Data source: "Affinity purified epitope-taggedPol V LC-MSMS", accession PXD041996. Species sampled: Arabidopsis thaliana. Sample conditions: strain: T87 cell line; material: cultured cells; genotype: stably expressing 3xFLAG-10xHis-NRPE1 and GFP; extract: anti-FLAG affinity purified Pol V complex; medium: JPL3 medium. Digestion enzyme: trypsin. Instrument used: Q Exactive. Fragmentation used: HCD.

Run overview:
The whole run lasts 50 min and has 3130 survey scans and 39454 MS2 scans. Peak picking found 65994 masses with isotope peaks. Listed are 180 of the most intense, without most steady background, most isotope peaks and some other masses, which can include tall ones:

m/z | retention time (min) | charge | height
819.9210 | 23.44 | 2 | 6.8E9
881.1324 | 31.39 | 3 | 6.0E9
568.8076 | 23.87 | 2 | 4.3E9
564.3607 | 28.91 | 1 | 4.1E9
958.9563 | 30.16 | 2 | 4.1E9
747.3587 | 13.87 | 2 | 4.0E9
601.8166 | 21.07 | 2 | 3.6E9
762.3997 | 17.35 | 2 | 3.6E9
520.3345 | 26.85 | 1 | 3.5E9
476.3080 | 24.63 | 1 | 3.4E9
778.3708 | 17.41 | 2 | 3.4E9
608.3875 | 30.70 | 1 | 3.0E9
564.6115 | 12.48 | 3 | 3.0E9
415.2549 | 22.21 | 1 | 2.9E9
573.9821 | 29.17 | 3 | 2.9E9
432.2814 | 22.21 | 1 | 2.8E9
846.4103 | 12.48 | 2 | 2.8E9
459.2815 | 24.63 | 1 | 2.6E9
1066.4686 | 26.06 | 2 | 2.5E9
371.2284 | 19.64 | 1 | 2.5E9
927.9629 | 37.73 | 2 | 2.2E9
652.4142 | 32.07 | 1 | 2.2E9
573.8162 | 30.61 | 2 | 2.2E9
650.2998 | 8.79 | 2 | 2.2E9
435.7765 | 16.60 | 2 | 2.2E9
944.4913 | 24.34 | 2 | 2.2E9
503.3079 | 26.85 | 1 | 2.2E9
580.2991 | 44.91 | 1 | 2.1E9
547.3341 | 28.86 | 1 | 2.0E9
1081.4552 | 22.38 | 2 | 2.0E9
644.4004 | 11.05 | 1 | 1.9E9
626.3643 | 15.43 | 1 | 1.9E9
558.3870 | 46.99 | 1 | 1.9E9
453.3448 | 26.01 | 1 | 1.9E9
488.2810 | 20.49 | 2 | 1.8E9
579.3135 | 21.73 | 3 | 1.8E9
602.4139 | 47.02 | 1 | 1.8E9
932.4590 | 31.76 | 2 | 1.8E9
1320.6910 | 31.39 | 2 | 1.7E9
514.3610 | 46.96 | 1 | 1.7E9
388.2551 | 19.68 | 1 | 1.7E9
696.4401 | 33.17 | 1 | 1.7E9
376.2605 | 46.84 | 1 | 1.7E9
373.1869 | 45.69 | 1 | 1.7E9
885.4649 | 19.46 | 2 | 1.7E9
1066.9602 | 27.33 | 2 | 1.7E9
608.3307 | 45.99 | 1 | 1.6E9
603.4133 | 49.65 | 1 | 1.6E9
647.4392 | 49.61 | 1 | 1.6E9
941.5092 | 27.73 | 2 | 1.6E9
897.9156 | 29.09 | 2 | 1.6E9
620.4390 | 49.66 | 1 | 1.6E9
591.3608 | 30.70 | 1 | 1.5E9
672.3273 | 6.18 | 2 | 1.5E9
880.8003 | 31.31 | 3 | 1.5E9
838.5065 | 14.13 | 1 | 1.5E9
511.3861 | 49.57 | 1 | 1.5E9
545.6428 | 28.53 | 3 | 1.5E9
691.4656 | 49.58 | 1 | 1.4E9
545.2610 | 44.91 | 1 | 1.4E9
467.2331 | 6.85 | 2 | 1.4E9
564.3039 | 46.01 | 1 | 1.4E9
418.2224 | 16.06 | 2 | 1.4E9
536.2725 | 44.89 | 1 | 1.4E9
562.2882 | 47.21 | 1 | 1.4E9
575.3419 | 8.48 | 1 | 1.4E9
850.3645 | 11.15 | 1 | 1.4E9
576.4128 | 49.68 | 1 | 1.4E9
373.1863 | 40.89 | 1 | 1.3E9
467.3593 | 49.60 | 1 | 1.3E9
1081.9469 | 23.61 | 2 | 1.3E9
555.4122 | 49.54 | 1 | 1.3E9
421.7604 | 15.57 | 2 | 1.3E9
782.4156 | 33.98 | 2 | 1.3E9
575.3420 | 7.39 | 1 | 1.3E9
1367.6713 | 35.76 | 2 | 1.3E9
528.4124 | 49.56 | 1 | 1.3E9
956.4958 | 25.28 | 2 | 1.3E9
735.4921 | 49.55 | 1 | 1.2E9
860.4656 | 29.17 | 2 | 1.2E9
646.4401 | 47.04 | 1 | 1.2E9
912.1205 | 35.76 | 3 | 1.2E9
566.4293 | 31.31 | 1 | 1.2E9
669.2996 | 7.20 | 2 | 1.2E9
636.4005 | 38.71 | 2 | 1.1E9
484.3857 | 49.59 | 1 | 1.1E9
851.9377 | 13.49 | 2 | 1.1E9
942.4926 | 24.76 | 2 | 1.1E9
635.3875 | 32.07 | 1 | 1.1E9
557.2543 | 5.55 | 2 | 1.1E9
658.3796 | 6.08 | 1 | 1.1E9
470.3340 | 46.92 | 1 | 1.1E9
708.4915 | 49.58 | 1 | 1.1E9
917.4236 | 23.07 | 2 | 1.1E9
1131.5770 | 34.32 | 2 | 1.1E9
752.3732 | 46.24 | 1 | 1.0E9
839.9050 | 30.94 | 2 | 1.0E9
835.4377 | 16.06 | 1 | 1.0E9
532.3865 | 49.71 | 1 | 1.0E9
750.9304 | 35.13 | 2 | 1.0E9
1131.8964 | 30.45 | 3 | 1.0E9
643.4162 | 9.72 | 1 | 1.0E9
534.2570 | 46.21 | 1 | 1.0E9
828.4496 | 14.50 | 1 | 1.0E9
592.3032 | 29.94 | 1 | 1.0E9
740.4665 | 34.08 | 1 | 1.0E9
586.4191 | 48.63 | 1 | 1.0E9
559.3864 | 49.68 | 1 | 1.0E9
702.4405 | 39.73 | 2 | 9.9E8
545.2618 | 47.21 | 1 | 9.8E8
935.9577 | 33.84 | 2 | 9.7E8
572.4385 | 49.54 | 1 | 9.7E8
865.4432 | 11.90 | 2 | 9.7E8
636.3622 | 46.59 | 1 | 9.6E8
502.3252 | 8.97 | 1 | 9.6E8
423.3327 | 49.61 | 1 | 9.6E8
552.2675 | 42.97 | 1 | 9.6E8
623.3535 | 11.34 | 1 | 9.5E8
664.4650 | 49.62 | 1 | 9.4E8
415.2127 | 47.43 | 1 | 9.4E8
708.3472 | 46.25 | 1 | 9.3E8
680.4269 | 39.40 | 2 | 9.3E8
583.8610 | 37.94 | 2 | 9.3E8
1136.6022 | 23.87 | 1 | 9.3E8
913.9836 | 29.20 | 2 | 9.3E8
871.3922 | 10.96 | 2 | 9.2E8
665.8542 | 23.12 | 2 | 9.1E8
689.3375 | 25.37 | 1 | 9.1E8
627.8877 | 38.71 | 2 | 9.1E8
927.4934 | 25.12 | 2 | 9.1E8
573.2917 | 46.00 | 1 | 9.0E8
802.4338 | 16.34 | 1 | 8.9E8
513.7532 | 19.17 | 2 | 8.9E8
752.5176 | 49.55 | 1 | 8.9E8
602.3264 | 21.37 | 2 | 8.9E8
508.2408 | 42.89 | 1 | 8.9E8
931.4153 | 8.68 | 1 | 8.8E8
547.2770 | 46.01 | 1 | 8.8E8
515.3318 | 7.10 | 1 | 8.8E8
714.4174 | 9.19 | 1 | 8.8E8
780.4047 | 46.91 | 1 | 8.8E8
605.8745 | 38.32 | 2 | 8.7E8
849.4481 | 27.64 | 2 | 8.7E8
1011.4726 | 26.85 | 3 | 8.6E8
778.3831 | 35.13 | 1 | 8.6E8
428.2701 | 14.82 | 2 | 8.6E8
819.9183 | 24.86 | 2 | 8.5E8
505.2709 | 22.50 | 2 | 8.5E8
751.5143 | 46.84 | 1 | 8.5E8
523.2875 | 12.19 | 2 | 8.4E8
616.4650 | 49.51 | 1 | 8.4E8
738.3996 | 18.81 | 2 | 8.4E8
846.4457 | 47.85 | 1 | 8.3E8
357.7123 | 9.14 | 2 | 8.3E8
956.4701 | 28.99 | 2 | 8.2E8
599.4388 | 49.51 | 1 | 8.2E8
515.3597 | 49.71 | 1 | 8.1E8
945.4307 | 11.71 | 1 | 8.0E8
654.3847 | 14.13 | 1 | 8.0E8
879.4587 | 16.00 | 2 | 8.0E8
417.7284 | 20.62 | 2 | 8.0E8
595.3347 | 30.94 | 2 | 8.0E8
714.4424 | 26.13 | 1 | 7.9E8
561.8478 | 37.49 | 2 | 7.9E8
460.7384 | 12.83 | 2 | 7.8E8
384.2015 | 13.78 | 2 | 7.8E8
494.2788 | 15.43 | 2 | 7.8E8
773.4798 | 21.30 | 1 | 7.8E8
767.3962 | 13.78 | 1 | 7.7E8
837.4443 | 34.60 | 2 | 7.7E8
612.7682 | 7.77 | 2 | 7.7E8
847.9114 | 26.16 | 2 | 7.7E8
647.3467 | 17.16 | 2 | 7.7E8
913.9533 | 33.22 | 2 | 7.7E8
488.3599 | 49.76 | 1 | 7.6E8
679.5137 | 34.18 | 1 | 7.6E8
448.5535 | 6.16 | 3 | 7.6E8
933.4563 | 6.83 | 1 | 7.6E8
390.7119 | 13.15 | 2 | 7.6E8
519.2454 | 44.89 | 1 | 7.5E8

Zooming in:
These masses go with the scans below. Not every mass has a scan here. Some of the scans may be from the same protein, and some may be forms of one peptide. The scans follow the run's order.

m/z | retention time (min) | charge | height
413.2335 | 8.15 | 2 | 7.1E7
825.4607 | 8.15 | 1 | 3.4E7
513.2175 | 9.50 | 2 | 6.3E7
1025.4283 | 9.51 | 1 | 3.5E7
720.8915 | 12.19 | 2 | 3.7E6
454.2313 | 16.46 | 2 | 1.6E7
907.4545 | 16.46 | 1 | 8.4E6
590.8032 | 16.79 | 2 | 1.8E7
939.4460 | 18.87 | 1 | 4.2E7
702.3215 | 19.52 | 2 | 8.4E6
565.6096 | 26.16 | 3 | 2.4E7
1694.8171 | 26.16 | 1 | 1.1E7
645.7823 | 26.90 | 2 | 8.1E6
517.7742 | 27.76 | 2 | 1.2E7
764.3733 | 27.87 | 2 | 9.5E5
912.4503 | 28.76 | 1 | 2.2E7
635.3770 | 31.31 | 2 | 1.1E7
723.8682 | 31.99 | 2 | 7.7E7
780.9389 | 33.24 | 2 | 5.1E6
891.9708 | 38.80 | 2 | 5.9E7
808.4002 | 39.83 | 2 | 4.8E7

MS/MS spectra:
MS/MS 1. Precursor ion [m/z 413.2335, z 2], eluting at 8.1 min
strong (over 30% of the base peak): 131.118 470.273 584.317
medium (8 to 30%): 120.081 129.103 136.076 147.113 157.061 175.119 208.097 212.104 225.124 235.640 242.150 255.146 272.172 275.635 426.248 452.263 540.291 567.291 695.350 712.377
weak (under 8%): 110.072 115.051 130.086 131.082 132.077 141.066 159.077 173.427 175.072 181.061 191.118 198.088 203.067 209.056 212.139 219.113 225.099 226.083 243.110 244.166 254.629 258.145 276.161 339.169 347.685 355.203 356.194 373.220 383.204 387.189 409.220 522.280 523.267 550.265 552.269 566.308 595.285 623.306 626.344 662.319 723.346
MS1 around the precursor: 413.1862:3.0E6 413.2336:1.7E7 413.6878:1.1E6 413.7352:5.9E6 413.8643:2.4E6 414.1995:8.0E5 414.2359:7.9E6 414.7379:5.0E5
Ranked matches:
- LQNPTPR (high, 99%)
Source protein: Soluble inorganic pyrophosphatase 5 (PPA5, O82597)
Annotation: 584.317 is y5; 470.273 is y4; 255.146 is y2-NH3; 242.150 is b2; 272.172 is y2; 225.124 is b2-NH3; 695.350 is y6-NH3; 567.291 is y5-NH3; 452.263 is y4-H2O; 175.119 is y1; 712.377 is y6; 212.104 is int(NP); 235.640 is y4^2+; 347.685 is y6-H2O^2+; 373.220 is y3; 243.110 is int(QN); 356.194 is b3; 566.308 is y5-H2O; 339.169 is b3-NH3

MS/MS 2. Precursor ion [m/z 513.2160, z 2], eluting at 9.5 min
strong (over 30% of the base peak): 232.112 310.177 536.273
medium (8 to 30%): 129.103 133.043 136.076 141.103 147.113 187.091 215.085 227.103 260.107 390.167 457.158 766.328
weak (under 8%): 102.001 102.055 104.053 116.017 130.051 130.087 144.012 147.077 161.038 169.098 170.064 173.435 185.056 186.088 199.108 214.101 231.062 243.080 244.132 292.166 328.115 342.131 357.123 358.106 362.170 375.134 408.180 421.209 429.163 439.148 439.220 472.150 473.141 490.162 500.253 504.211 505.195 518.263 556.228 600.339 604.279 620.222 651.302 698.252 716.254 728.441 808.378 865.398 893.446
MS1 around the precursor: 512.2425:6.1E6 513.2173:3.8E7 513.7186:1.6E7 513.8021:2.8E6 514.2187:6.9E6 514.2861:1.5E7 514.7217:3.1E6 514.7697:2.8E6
Ranked matches:
- C[Carbamidomethyl]VDDPEYK (high, 99%)
Source protein: Soluble inorganic pyrophosphatase 5 (PPA5, O82597) (or a close relative)
Annotation: 232.112 is a2; 536.273 is y4; 310.177 is y2; 766.328 is y6; 227.103 is int(PE); 133.043 is a1; 147.113 is y1; 129.103 is y1-H2O; 260.107 is b2; 390.167 is int(PEY); 457.158 is int(DDPE); 136.076 is immonium Y; 651.302 is y5; 130.087 is y1-NH3; 472.150 is b4-H2O; 292.166 is y2-H2O; 375.134 is b3; 865.398 is y7; 490.162 is b4; 199.108 is int(PE-CO); 421.209 is y3-H2O; 342.131 is int(DPE); 439.220 is y3; 328.115 is int(DDP); 518.263 is y4-H2O; 231.062 is int(DD); 357.123 is b3-H2O; 504.211 is precursor-H2O^2+; 698.252 is b6-H2O; 716.254 is b6; 102.055 is immonium E; 505.195 is int(DPEY)

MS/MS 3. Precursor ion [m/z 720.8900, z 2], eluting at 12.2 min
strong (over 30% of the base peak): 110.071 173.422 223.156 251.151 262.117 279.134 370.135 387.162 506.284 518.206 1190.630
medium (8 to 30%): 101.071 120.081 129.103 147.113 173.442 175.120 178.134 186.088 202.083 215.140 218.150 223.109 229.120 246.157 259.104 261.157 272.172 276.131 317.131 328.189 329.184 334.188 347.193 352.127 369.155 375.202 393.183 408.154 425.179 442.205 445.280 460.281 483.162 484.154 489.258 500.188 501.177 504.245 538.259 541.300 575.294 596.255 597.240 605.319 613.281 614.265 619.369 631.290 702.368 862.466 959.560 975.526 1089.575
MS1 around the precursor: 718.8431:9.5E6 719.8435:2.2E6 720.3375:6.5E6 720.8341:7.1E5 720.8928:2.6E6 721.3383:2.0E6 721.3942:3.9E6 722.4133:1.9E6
Ranked matches:
- HITNINELPPHR (high, 99%)
Source protein: Soluble inorganic pyrophosphatase 5 (PPA5, O82597)
Annotation: 223.156 is a2; 251.151 is b2; 110.071 is immonium H; 506.284 is y4; 1190.630 is y10; 175.120 is y1; 975.526 is y8; 329.184 is int(ITN); 347.193 is b6^2+; 862.466 is y7; 1089.575 is y9; 619.369 is y5; 489.258 is y4-NH3; 334.188 is b3-H2O

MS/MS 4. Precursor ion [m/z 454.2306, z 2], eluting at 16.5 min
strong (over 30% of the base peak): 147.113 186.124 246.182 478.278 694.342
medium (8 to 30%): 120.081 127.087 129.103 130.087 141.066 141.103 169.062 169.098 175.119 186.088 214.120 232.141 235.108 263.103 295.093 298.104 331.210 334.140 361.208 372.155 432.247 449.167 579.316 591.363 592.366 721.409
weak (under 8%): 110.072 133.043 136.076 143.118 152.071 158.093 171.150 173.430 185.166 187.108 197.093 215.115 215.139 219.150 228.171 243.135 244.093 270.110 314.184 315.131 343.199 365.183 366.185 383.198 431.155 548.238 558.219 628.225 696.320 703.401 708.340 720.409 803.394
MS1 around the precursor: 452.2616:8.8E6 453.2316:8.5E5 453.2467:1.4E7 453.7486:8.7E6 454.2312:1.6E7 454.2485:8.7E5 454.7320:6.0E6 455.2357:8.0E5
Ranked matches:
- NVDFADVK (high, 99%)
Source protein: Cell division protein FtsZ homolog 1, chloroplastic (FTSZ1, Q42545)
Annotation: 186.124 is a2; 246.182 is y2; 147.113 is y1; 694.342 is y6; 449.167 is int(DFAD); 120.081 is immonium F; 334.140 is int(DFA); 129.103 is y1-H2O; 579.316 is y5; 432.247 is y4; 361.208 is y3; 130.087 is y1-NH3; 214.120 is b2; 228.171 is y2-H2O; 197.093 is b2-NH3; 343.199 is y3-H2O

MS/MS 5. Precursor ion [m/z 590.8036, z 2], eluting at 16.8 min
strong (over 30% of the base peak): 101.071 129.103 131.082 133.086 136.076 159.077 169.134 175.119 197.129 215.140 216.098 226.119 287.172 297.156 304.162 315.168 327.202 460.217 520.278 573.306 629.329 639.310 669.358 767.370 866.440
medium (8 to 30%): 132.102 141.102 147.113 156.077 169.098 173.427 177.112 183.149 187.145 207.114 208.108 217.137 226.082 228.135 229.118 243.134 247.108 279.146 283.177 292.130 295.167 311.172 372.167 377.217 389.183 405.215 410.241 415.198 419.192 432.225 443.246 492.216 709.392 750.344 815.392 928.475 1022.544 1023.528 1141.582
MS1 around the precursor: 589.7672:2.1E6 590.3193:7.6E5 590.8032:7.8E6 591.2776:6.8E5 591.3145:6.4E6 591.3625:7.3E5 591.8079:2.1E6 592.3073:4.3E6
Ranked matches:
- SAGVVQFDTTR (high, 99%)
Source protein: Topless-related protein 2 (TPR2, Q9LRZ0)
Annotation: 866.440 is y7; 767.370 is y6; 216.098 is b3; 639.310 is y5; 101.071 is immonium Q; 287.172 is a4; 297.156 is b4-H2O; 315.168 is b4; 327.202 is int(VVQ); 175.119 is y1; 131.082 is a2; 159.077 is b2; 377.217 is y3; 750.344 is y6-NH3; 228.135 is int(AGV)

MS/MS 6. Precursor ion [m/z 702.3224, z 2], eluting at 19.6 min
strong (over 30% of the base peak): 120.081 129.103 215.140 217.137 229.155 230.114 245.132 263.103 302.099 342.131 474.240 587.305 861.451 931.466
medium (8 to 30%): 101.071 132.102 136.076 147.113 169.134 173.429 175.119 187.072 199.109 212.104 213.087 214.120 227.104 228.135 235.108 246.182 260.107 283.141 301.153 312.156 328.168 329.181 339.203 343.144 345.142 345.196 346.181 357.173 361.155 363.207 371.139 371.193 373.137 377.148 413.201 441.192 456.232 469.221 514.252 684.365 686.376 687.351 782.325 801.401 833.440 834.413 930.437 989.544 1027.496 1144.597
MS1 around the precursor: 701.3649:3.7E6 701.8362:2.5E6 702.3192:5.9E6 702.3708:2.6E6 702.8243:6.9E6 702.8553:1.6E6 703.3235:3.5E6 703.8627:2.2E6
Ranked matches:
- FDNPEDVPEDVK (high, 99%)
Source protein: Enoyl-[acyl-carrier-protein] reductase [NADH], chloroplastic (MOD1, Q9SLA8)
Annotation: 229.155 is y2-NH3; 587.305 is y5; 120.081 is immonium F; 129.103 is y1-H2O; 342.131 is int(PED); 263.103 is b2; 514.252 is y9^2+; 1027.496 is y9; 246.182 is y2; 686.376 is y6; 801.401 is y7; 235.108 is a2; 147.113 is y1; 312.156 is int(DVP); 930.437 is y8; 377.148 is b3

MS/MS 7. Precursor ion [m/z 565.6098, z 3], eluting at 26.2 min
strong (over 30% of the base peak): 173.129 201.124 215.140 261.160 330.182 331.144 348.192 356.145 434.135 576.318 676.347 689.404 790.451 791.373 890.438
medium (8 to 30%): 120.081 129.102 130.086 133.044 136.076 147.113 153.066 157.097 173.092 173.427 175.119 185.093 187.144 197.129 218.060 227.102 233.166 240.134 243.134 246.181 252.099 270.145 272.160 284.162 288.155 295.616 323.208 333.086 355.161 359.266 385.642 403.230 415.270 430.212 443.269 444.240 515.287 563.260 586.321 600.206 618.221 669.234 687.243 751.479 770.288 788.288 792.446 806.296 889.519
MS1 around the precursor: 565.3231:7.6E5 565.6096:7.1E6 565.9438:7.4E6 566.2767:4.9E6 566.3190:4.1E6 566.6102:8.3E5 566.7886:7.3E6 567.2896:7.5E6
Ranked matches:
- C[Carbamidomethyl]GDTPSSTVTLGC[Carbamidomethyl]LVK (high, 99%)
Annotation: 790.451 is y7; 576.318 is y5; 689.404 is y6; 434.135 is b4; 331.144 is int(LGC[Carbamidomethyl]); 218.060 is b2; 788.288 is b8-H2O; 333.086 is b3; 147.113 is y1; 246.181 is y2; 133.044 is a1; 288.155 is int(STV); 687.243 is b7-H2O; 600.206 is b6-H2O; 618.221 is b6; 270.145 is int(STV-H2O); 130.086 is y1-NH3; 359.266 is y3; 889.519 is y8; 129.102 is y1-H2O; 806.296 is b8; 430.212 is int(GC[Carbamidomethyl]LV); 272.160 is int(TLG)

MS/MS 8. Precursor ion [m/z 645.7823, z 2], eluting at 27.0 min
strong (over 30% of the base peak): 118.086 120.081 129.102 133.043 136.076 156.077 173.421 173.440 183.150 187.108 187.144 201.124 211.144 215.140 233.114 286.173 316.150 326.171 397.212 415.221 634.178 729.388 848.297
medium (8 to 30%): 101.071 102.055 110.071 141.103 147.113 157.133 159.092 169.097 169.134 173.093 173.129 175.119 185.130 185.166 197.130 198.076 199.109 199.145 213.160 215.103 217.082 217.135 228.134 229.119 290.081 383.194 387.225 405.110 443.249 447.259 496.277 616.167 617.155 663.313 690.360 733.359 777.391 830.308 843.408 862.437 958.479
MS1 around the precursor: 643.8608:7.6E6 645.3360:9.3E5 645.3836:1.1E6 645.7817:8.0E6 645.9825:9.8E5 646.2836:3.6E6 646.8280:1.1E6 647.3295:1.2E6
Ranked matches:
- TLC[Carbamidomethyl]EDNDPIDV (low, 60%)
- TLC[Carbamidomethyl]EDNDPLDV (very low, 25%)
Leucine and isoleucine cannot be told apart here.
Source protein: Soluble inorganic pyrophosphatase 5 (PPA5, O82597) (or a close relative), if the peptide is right
Annotation under the best match: 233.114 is y2; 187.144 is a2; 133.043 is immonium C(cam); 215.140 is b2; 118.086 is y1; 443.249 is y4; 830.308 is b7-H2O; 215.103 is y2-H2O; 102.055 is immonium E; 197.130 is b2-H2O

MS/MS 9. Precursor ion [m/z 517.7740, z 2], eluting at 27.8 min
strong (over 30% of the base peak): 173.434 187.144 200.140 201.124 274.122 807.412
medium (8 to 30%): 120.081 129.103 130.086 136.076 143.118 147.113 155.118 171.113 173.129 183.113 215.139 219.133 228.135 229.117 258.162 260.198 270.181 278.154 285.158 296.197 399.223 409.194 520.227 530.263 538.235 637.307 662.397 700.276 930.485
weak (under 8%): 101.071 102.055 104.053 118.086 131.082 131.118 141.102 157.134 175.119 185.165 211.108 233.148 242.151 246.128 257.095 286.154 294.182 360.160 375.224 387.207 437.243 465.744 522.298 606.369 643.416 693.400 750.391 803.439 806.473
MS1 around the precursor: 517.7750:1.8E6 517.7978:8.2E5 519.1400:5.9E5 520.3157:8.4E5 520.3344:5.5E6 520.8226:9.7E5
Ranked matches:
- NLGLVEMMK (high, 99%)
Source protein: 3-oxo-Delta(4,5)-steroid 5-beta-reductase (VEP1, Q9STX2)
Annotation: 200.140 is a2; 807.412 is y7; 228.135 is b2; 409.194 is y3; 147.113 is y1; 129.103 is y1-H2O; 637.307 is y5; 538.235 is y4; 278.154 is y2; 399.223 is int(GLVE); 285.158 is b3; 270.181 is int(GLV); 520.227 is y4-H2O; 130.086 is y1-NH3; 104.053 is immonium M; 211.108 is b2-NH3; 750.391 is y6; 360.160 is int(VEM); 102.055 is immonium E

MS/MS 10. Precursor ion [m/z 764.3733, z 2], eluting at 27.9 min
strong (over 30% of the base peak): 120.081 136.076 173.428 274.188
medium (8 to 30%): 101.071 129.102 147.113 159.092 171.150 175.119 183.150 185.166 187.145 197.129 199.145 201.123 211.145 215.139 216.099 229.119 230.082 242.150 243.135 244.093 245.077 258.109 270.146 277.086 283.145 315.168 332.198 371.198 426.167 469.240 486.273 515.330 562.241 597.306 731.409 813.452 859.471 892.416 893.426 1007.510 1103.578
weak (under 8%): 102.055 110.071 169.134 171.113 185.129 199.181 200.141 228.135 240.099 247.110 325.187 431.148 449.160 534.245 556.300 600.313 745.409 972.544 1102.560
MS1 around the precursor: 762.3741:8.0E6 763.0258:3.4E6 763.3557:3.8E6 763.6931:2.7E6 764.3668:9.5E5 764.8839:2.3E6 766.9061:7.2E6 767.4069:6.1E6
Ranked matches:
- FYDELQTDVQIR selected as M+1 (low, 50%)
- FYDELQ[Deamidated]TDVQIR (very low, 20%)
A deamidated peptide is hard to tell from a heavier isotope of the unmodified one.
Source protein: Uncharacterized protein At3g06530 (At3g06530, Q9C8Z4), if the peptide is right
Annotation under the best match: 136.076 is immonium Y; 120.081 is immonium F; 175.119 is y1; 283.145 is a2; 859.471 is y7; 731.409 is y6; 101.071 is immonium Q; 515.330 is y4; 426.167 is b3; 972.544 is y8; 102.055 is immonium E

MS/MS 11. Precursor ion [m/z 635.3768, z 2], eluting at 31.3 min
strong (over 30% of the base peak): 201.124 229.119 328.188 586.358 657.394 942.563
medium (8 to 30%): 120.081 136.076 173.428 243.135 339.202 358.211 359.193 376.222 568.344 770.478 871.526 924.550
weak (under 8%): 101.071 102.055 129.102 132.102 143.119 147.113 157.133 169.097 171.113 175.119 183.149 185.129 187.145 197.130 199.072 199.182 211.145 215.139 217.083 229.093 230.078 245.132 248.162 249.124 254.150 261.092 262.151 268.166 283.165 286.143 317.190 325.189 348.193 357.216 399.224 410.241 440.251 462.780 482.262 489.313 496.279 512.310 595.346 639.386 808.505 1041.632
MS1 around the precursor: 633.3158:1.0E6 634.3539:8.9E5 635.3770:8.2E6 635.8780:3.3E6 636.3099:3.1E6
Ranked matches:
- DLVATLAPLQTK (high, 99%)
Source protein: Serine/threonine-protein kinase BSK1 (BSK1, Q944A7)
Annotation: 201.124 is a2; 586.358 is y5; 229.119 is b2; 657.394 is y6; 942.563 is y9; 328.188 is b3; 871.526 is y8; 339.202 is int(PLQ); 770.478 is y7; 376.222 is y3; 359.193 is y3-NH3; 358.211 is y3-H2O; 568.344 is y5-H2O; 924.550 is y9-H2O; 187.145 is int(TL-CO); 482.262 is b5-H2O; 248.162 is y2; 440.251 is int(PLQT); 171.113 is int(VA); 410.241 is int(APLQ); 211.145 is int(PL); 215.139 is int(TL); 399.224 is b4; 101.071 is immonium Q; 1041.632 is y10; 639.386 is y6-H2O; 185.129 is int(LA); 183.149 is int(PL-CO); 197.130 is int(TL-H2O); 357.216 is int(ATLA); 143.119 is int(VA-CO); 169.097 is int(AP); 157.133 is int(LA-CO); 129.102 is y1-H2O; 462.780 is y9-H2O^2+; 147.113 is y1; 595.346 is b6-H2O; 512.310 is y10-H2O^2+

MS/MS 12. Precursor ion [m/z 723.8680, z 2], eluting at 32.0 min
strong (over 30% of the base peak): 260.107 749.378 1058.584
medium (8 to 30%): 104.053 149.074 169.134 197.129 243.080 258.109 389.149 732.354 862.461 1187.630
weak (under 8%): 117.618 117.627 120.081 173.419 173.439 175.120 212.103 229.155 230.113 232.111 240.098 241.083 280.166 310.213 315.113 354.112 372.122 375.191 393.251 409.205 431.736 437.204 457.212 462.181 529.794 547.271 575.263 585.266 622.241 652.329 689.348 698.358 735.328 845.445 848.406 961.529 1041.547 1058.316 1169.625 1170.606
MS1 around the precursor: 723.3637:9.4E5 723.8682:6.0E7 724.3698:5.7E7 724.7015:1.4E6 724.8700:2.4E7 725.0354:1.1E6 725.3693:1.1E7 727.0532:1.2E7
Ranked matches:
- MQEPVLPGC[Carbamidomethyl]FLR (high, 99%)
Source protein: Soluble inorganic pyrophosphatase 5 (PPA5, O82597) (or a close relative)
Annotation: 749.378 is y6; 1058.584 is y9; 260.107 is b2; 104.053 is immonium M; 862.461 is y7; 389.149 is b3; 197.129 is int(PV); 243.080 is b2-NH3; 1187.630 is y10; 169.134 is int(PV-CO); 258.109 is int(QE); 732.354 is y6-NH3; 961.529 is y8; 310.213 is int(PVL); 375.191 is y6^2+; 372.122 is b3-NH3; 175.120 is y1; 652.329 is y5; 575.263 is int(PGC[Carbamidomethyl]FL); 462.181 is int(PGC[Carbamidomethyl]F); 431.736 is y7^2+; 240.098 is int(QE-H2O); 315.113 is int(PGC[Carbamidomethyl]); 845.445 is y7-NH3; 232.111 is a2; 230.113 is int(QE-CO); 529.794 is y9^2+; 120.081 is immonium F; 698.358 is b6; 1170.606 is y10-NH3; 1169.625 is y10-H2O; 585.266 is b5; 1041.547 is y9-NH3

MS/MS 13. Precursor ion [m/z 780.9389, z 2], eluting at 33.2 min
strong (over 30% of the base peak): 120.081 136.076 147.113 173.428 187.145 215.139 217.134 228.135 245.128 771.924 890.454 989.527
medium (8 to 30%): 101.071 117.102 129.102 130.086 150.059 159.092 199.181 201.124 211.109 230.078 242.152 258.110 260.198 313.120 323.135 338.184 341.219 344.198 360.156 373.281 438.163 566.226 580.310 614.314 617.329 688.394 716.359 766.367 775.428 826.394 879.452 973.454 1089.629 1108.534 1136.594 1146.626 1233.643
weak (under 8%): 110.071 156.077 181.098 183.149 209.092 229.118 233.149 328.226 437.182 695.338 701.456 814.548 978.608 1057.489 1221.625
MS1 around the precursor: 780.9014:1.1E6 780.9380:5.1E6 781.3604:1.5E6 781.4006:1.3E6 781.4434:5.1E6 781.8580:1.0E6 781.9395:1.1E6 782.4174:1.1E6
Ranked matches:
- TILPFVDSGLQSGVK (high, 99%)
Source protein: Uncharacterized protein At3g06530 (At3g06530, Q9C8Z4)
Annotation: 187.145 is a2; 215.139 is b2; 120.081 is immonium F; 989.527 is y10; 147.113 is y1; 890.454 is y9; 771.924 is precursor-H2O^2+; 617.329 is y12^2+; 775.428 is y8; 129.102 is y1-H2O; 1233.643 is y12; 1136.594 is y11; 101.071 is immonium Q; 130.086 is y1-NH3; 688.394 is y7; 344.198 is int(PFV); 328.226 is b3

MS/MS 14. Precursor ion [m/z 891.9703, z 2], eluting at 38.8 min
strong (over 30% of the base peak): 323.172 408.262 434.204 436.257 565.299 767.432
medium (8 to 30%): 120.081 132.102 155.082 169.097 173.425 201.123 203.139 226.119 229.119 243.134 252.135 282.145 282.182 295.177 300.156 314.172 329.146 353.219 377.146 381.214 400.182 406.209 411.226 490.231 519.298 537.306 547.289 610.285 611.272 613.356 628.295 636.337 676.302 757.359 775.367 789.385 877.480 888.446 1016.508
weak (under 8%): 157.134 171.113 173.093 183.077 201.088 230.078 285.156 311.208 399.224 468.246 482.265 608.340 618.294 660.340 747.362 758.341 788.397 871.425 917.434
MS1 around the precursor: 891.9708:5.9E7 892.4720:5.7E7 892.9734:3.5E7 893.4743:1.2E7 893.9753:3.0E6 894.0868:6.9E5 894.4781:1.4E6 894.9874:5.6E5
Ranked matches:
- EVAVNDFLQPGPAIEAI (high, 99%)
Source protein: Soluble inorganic pyrophosphatase 5 (PPA5, O82597)
Annotation: 767.432 is y8; 323.172 is int(PGPA); 565.299 is int(PGPAIE); 436.257 is int(PGPAI); 300.156 is b3; 377.146 is int(NDF); 132.102 is y1; 610.285 is b6-H2O; 203.139 is y2; 314.172 is y3-H2O; 229.119 is b2; 411.226 is int(PAIE); 282.145 is b3-H2O; 400.182 is int(AVND); 201.123 is a2; 490.231 is int(NDFL); 381.214 is b4-H2O; 775.367 is b7; 613.356 is y6; 1016.508 is b9; 282.182 is int(PAI); 252.135 is int(PGP); 226.119 is int(GPA); 757.359 is b7-H2O; 611.272 is b6-NH3; 329.146 is int(VND); 120.081 is immonium F; 877.480 is y9-H2O; 628.295 is b6; 888.446 is b8; 758.341 is b7-NH3; 482.265 is int(PAIEA); 871.425 is b8-NH3; 399.224 is b4; 285.156 is int(AVN)

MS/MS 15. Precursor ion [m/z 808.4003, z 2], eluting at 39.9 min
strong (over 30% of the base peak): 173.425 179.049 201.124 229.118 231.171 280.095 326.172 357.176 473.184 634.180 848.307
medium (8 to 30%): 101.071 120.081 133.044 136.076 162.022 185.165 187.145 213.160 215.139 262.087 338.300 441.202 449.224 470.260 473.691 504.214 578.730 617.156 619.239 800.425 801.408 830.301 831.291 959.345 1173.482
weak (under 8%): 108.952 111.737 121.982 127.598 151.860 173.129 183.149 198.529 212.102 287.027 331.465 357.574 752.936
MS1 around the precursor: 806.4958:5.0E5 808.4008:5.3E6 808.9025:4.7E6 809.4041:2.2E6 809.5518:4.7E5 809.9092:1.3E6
Ranked matches:
- TLC[Carbamidomethyl]EDNDPIDVLVI (medium, 65%)
- TLC[Carbamidomethyl]EDNDPLDVLVL (very low, 25%)
Leucine and isoleucine cannot be told apart here.
Source protein: Soluble inorganic pyrophosphatase 5 (PPA5, O82597) (or a close relative)
Annotation under the best match: 326.172 is int(DPI); 848.307 is b7; 231.171 is y2; 215.139 is b2; 213.160 is y2-H2O; 133.044 is immonium C(cam); 187.145 is a2; 831.291 is b7-NH3; 1173.482 is b10; 619.239 is b5; 441.202 is int(DPID); 830.301 is b7-H2O; 504.214 is b4

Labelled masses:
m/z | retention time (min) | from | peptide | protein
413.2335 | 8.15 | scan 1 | LQNPTPR | PPA5
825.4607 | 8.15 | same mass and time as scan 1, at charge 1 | LQNPTPR | PPA5
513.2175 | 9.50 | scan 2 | C[Carbamidomethyl]VDDPEYK | PPA5 (or a close relative)
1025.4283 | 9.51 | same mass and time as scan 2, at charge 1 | C[Carbamidomethyl]VDDPEYK | PPA5 (or a close relative)
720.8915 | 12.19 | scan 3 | HITNINELPPHR | PPA5
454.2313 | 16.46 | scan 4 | NVDFADVK | FTSZ1
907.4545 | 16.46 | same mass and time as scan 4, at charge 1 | NVDFADVK | FTSZ1
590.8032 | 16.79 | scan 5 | SAGVVQFDTTR | TPR2
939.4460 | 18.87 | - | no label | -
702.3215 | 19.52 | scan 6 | FDNPEDVPEDVK | MOD1
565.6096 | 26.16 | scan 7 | C[Carbamidomethyl]GDTPSSTVTLGC[Carbamidomethyl]LVK | -
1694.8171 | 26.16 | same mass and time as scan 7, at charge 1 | C[Carbamidomethyl]GDTPSSTVTLGC[Carbamidomethyl]LVK | -
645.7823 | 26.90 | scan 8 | TLC[Carbamidomethyl]EDNDPIDV (uncertain) | PPA5 (or a close relative), if the peptide is right
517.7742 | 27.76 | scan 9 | NLGLVEMMK | VEP1
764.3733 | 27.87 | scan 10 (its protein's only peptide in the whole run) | FYDELQTDVQIR selected as M+1 (uncertain) | At3g06530, if the peptide is right (rests on one peptide)
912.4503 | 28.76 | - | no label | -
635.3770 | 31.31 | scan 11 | DLVATLAPLQTK | BSK1
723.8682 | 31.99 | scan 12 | MQEPVLPGC[Carbamidomethyl]FLR | PPA5 (or a close relative)
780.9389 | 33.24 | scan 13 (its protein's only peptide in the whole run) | TILPFVDSGLQSGVK | At3g06530 (rests on one peptide)
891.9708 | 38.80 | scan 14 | EVAVNDFLQPGPAIEAI | PPA5
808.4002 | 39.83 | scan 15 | TLC[Carbamidomethyl]EDNDPIDVLVI (I or L uncertain) | PPA5 (or a close relative)

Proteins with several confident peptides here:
- Scans 1, 2, 3, 12, 14 and 15: 6 peptides of Soluble inorganic pyrophosphatase 5 (PPA5, O82597). These scans cover residues 15-21, 98-123, 146-165 and 183-199 of its 216 residues. 3 of the peptides could also come from a close relative. Scan 8 may belong here too.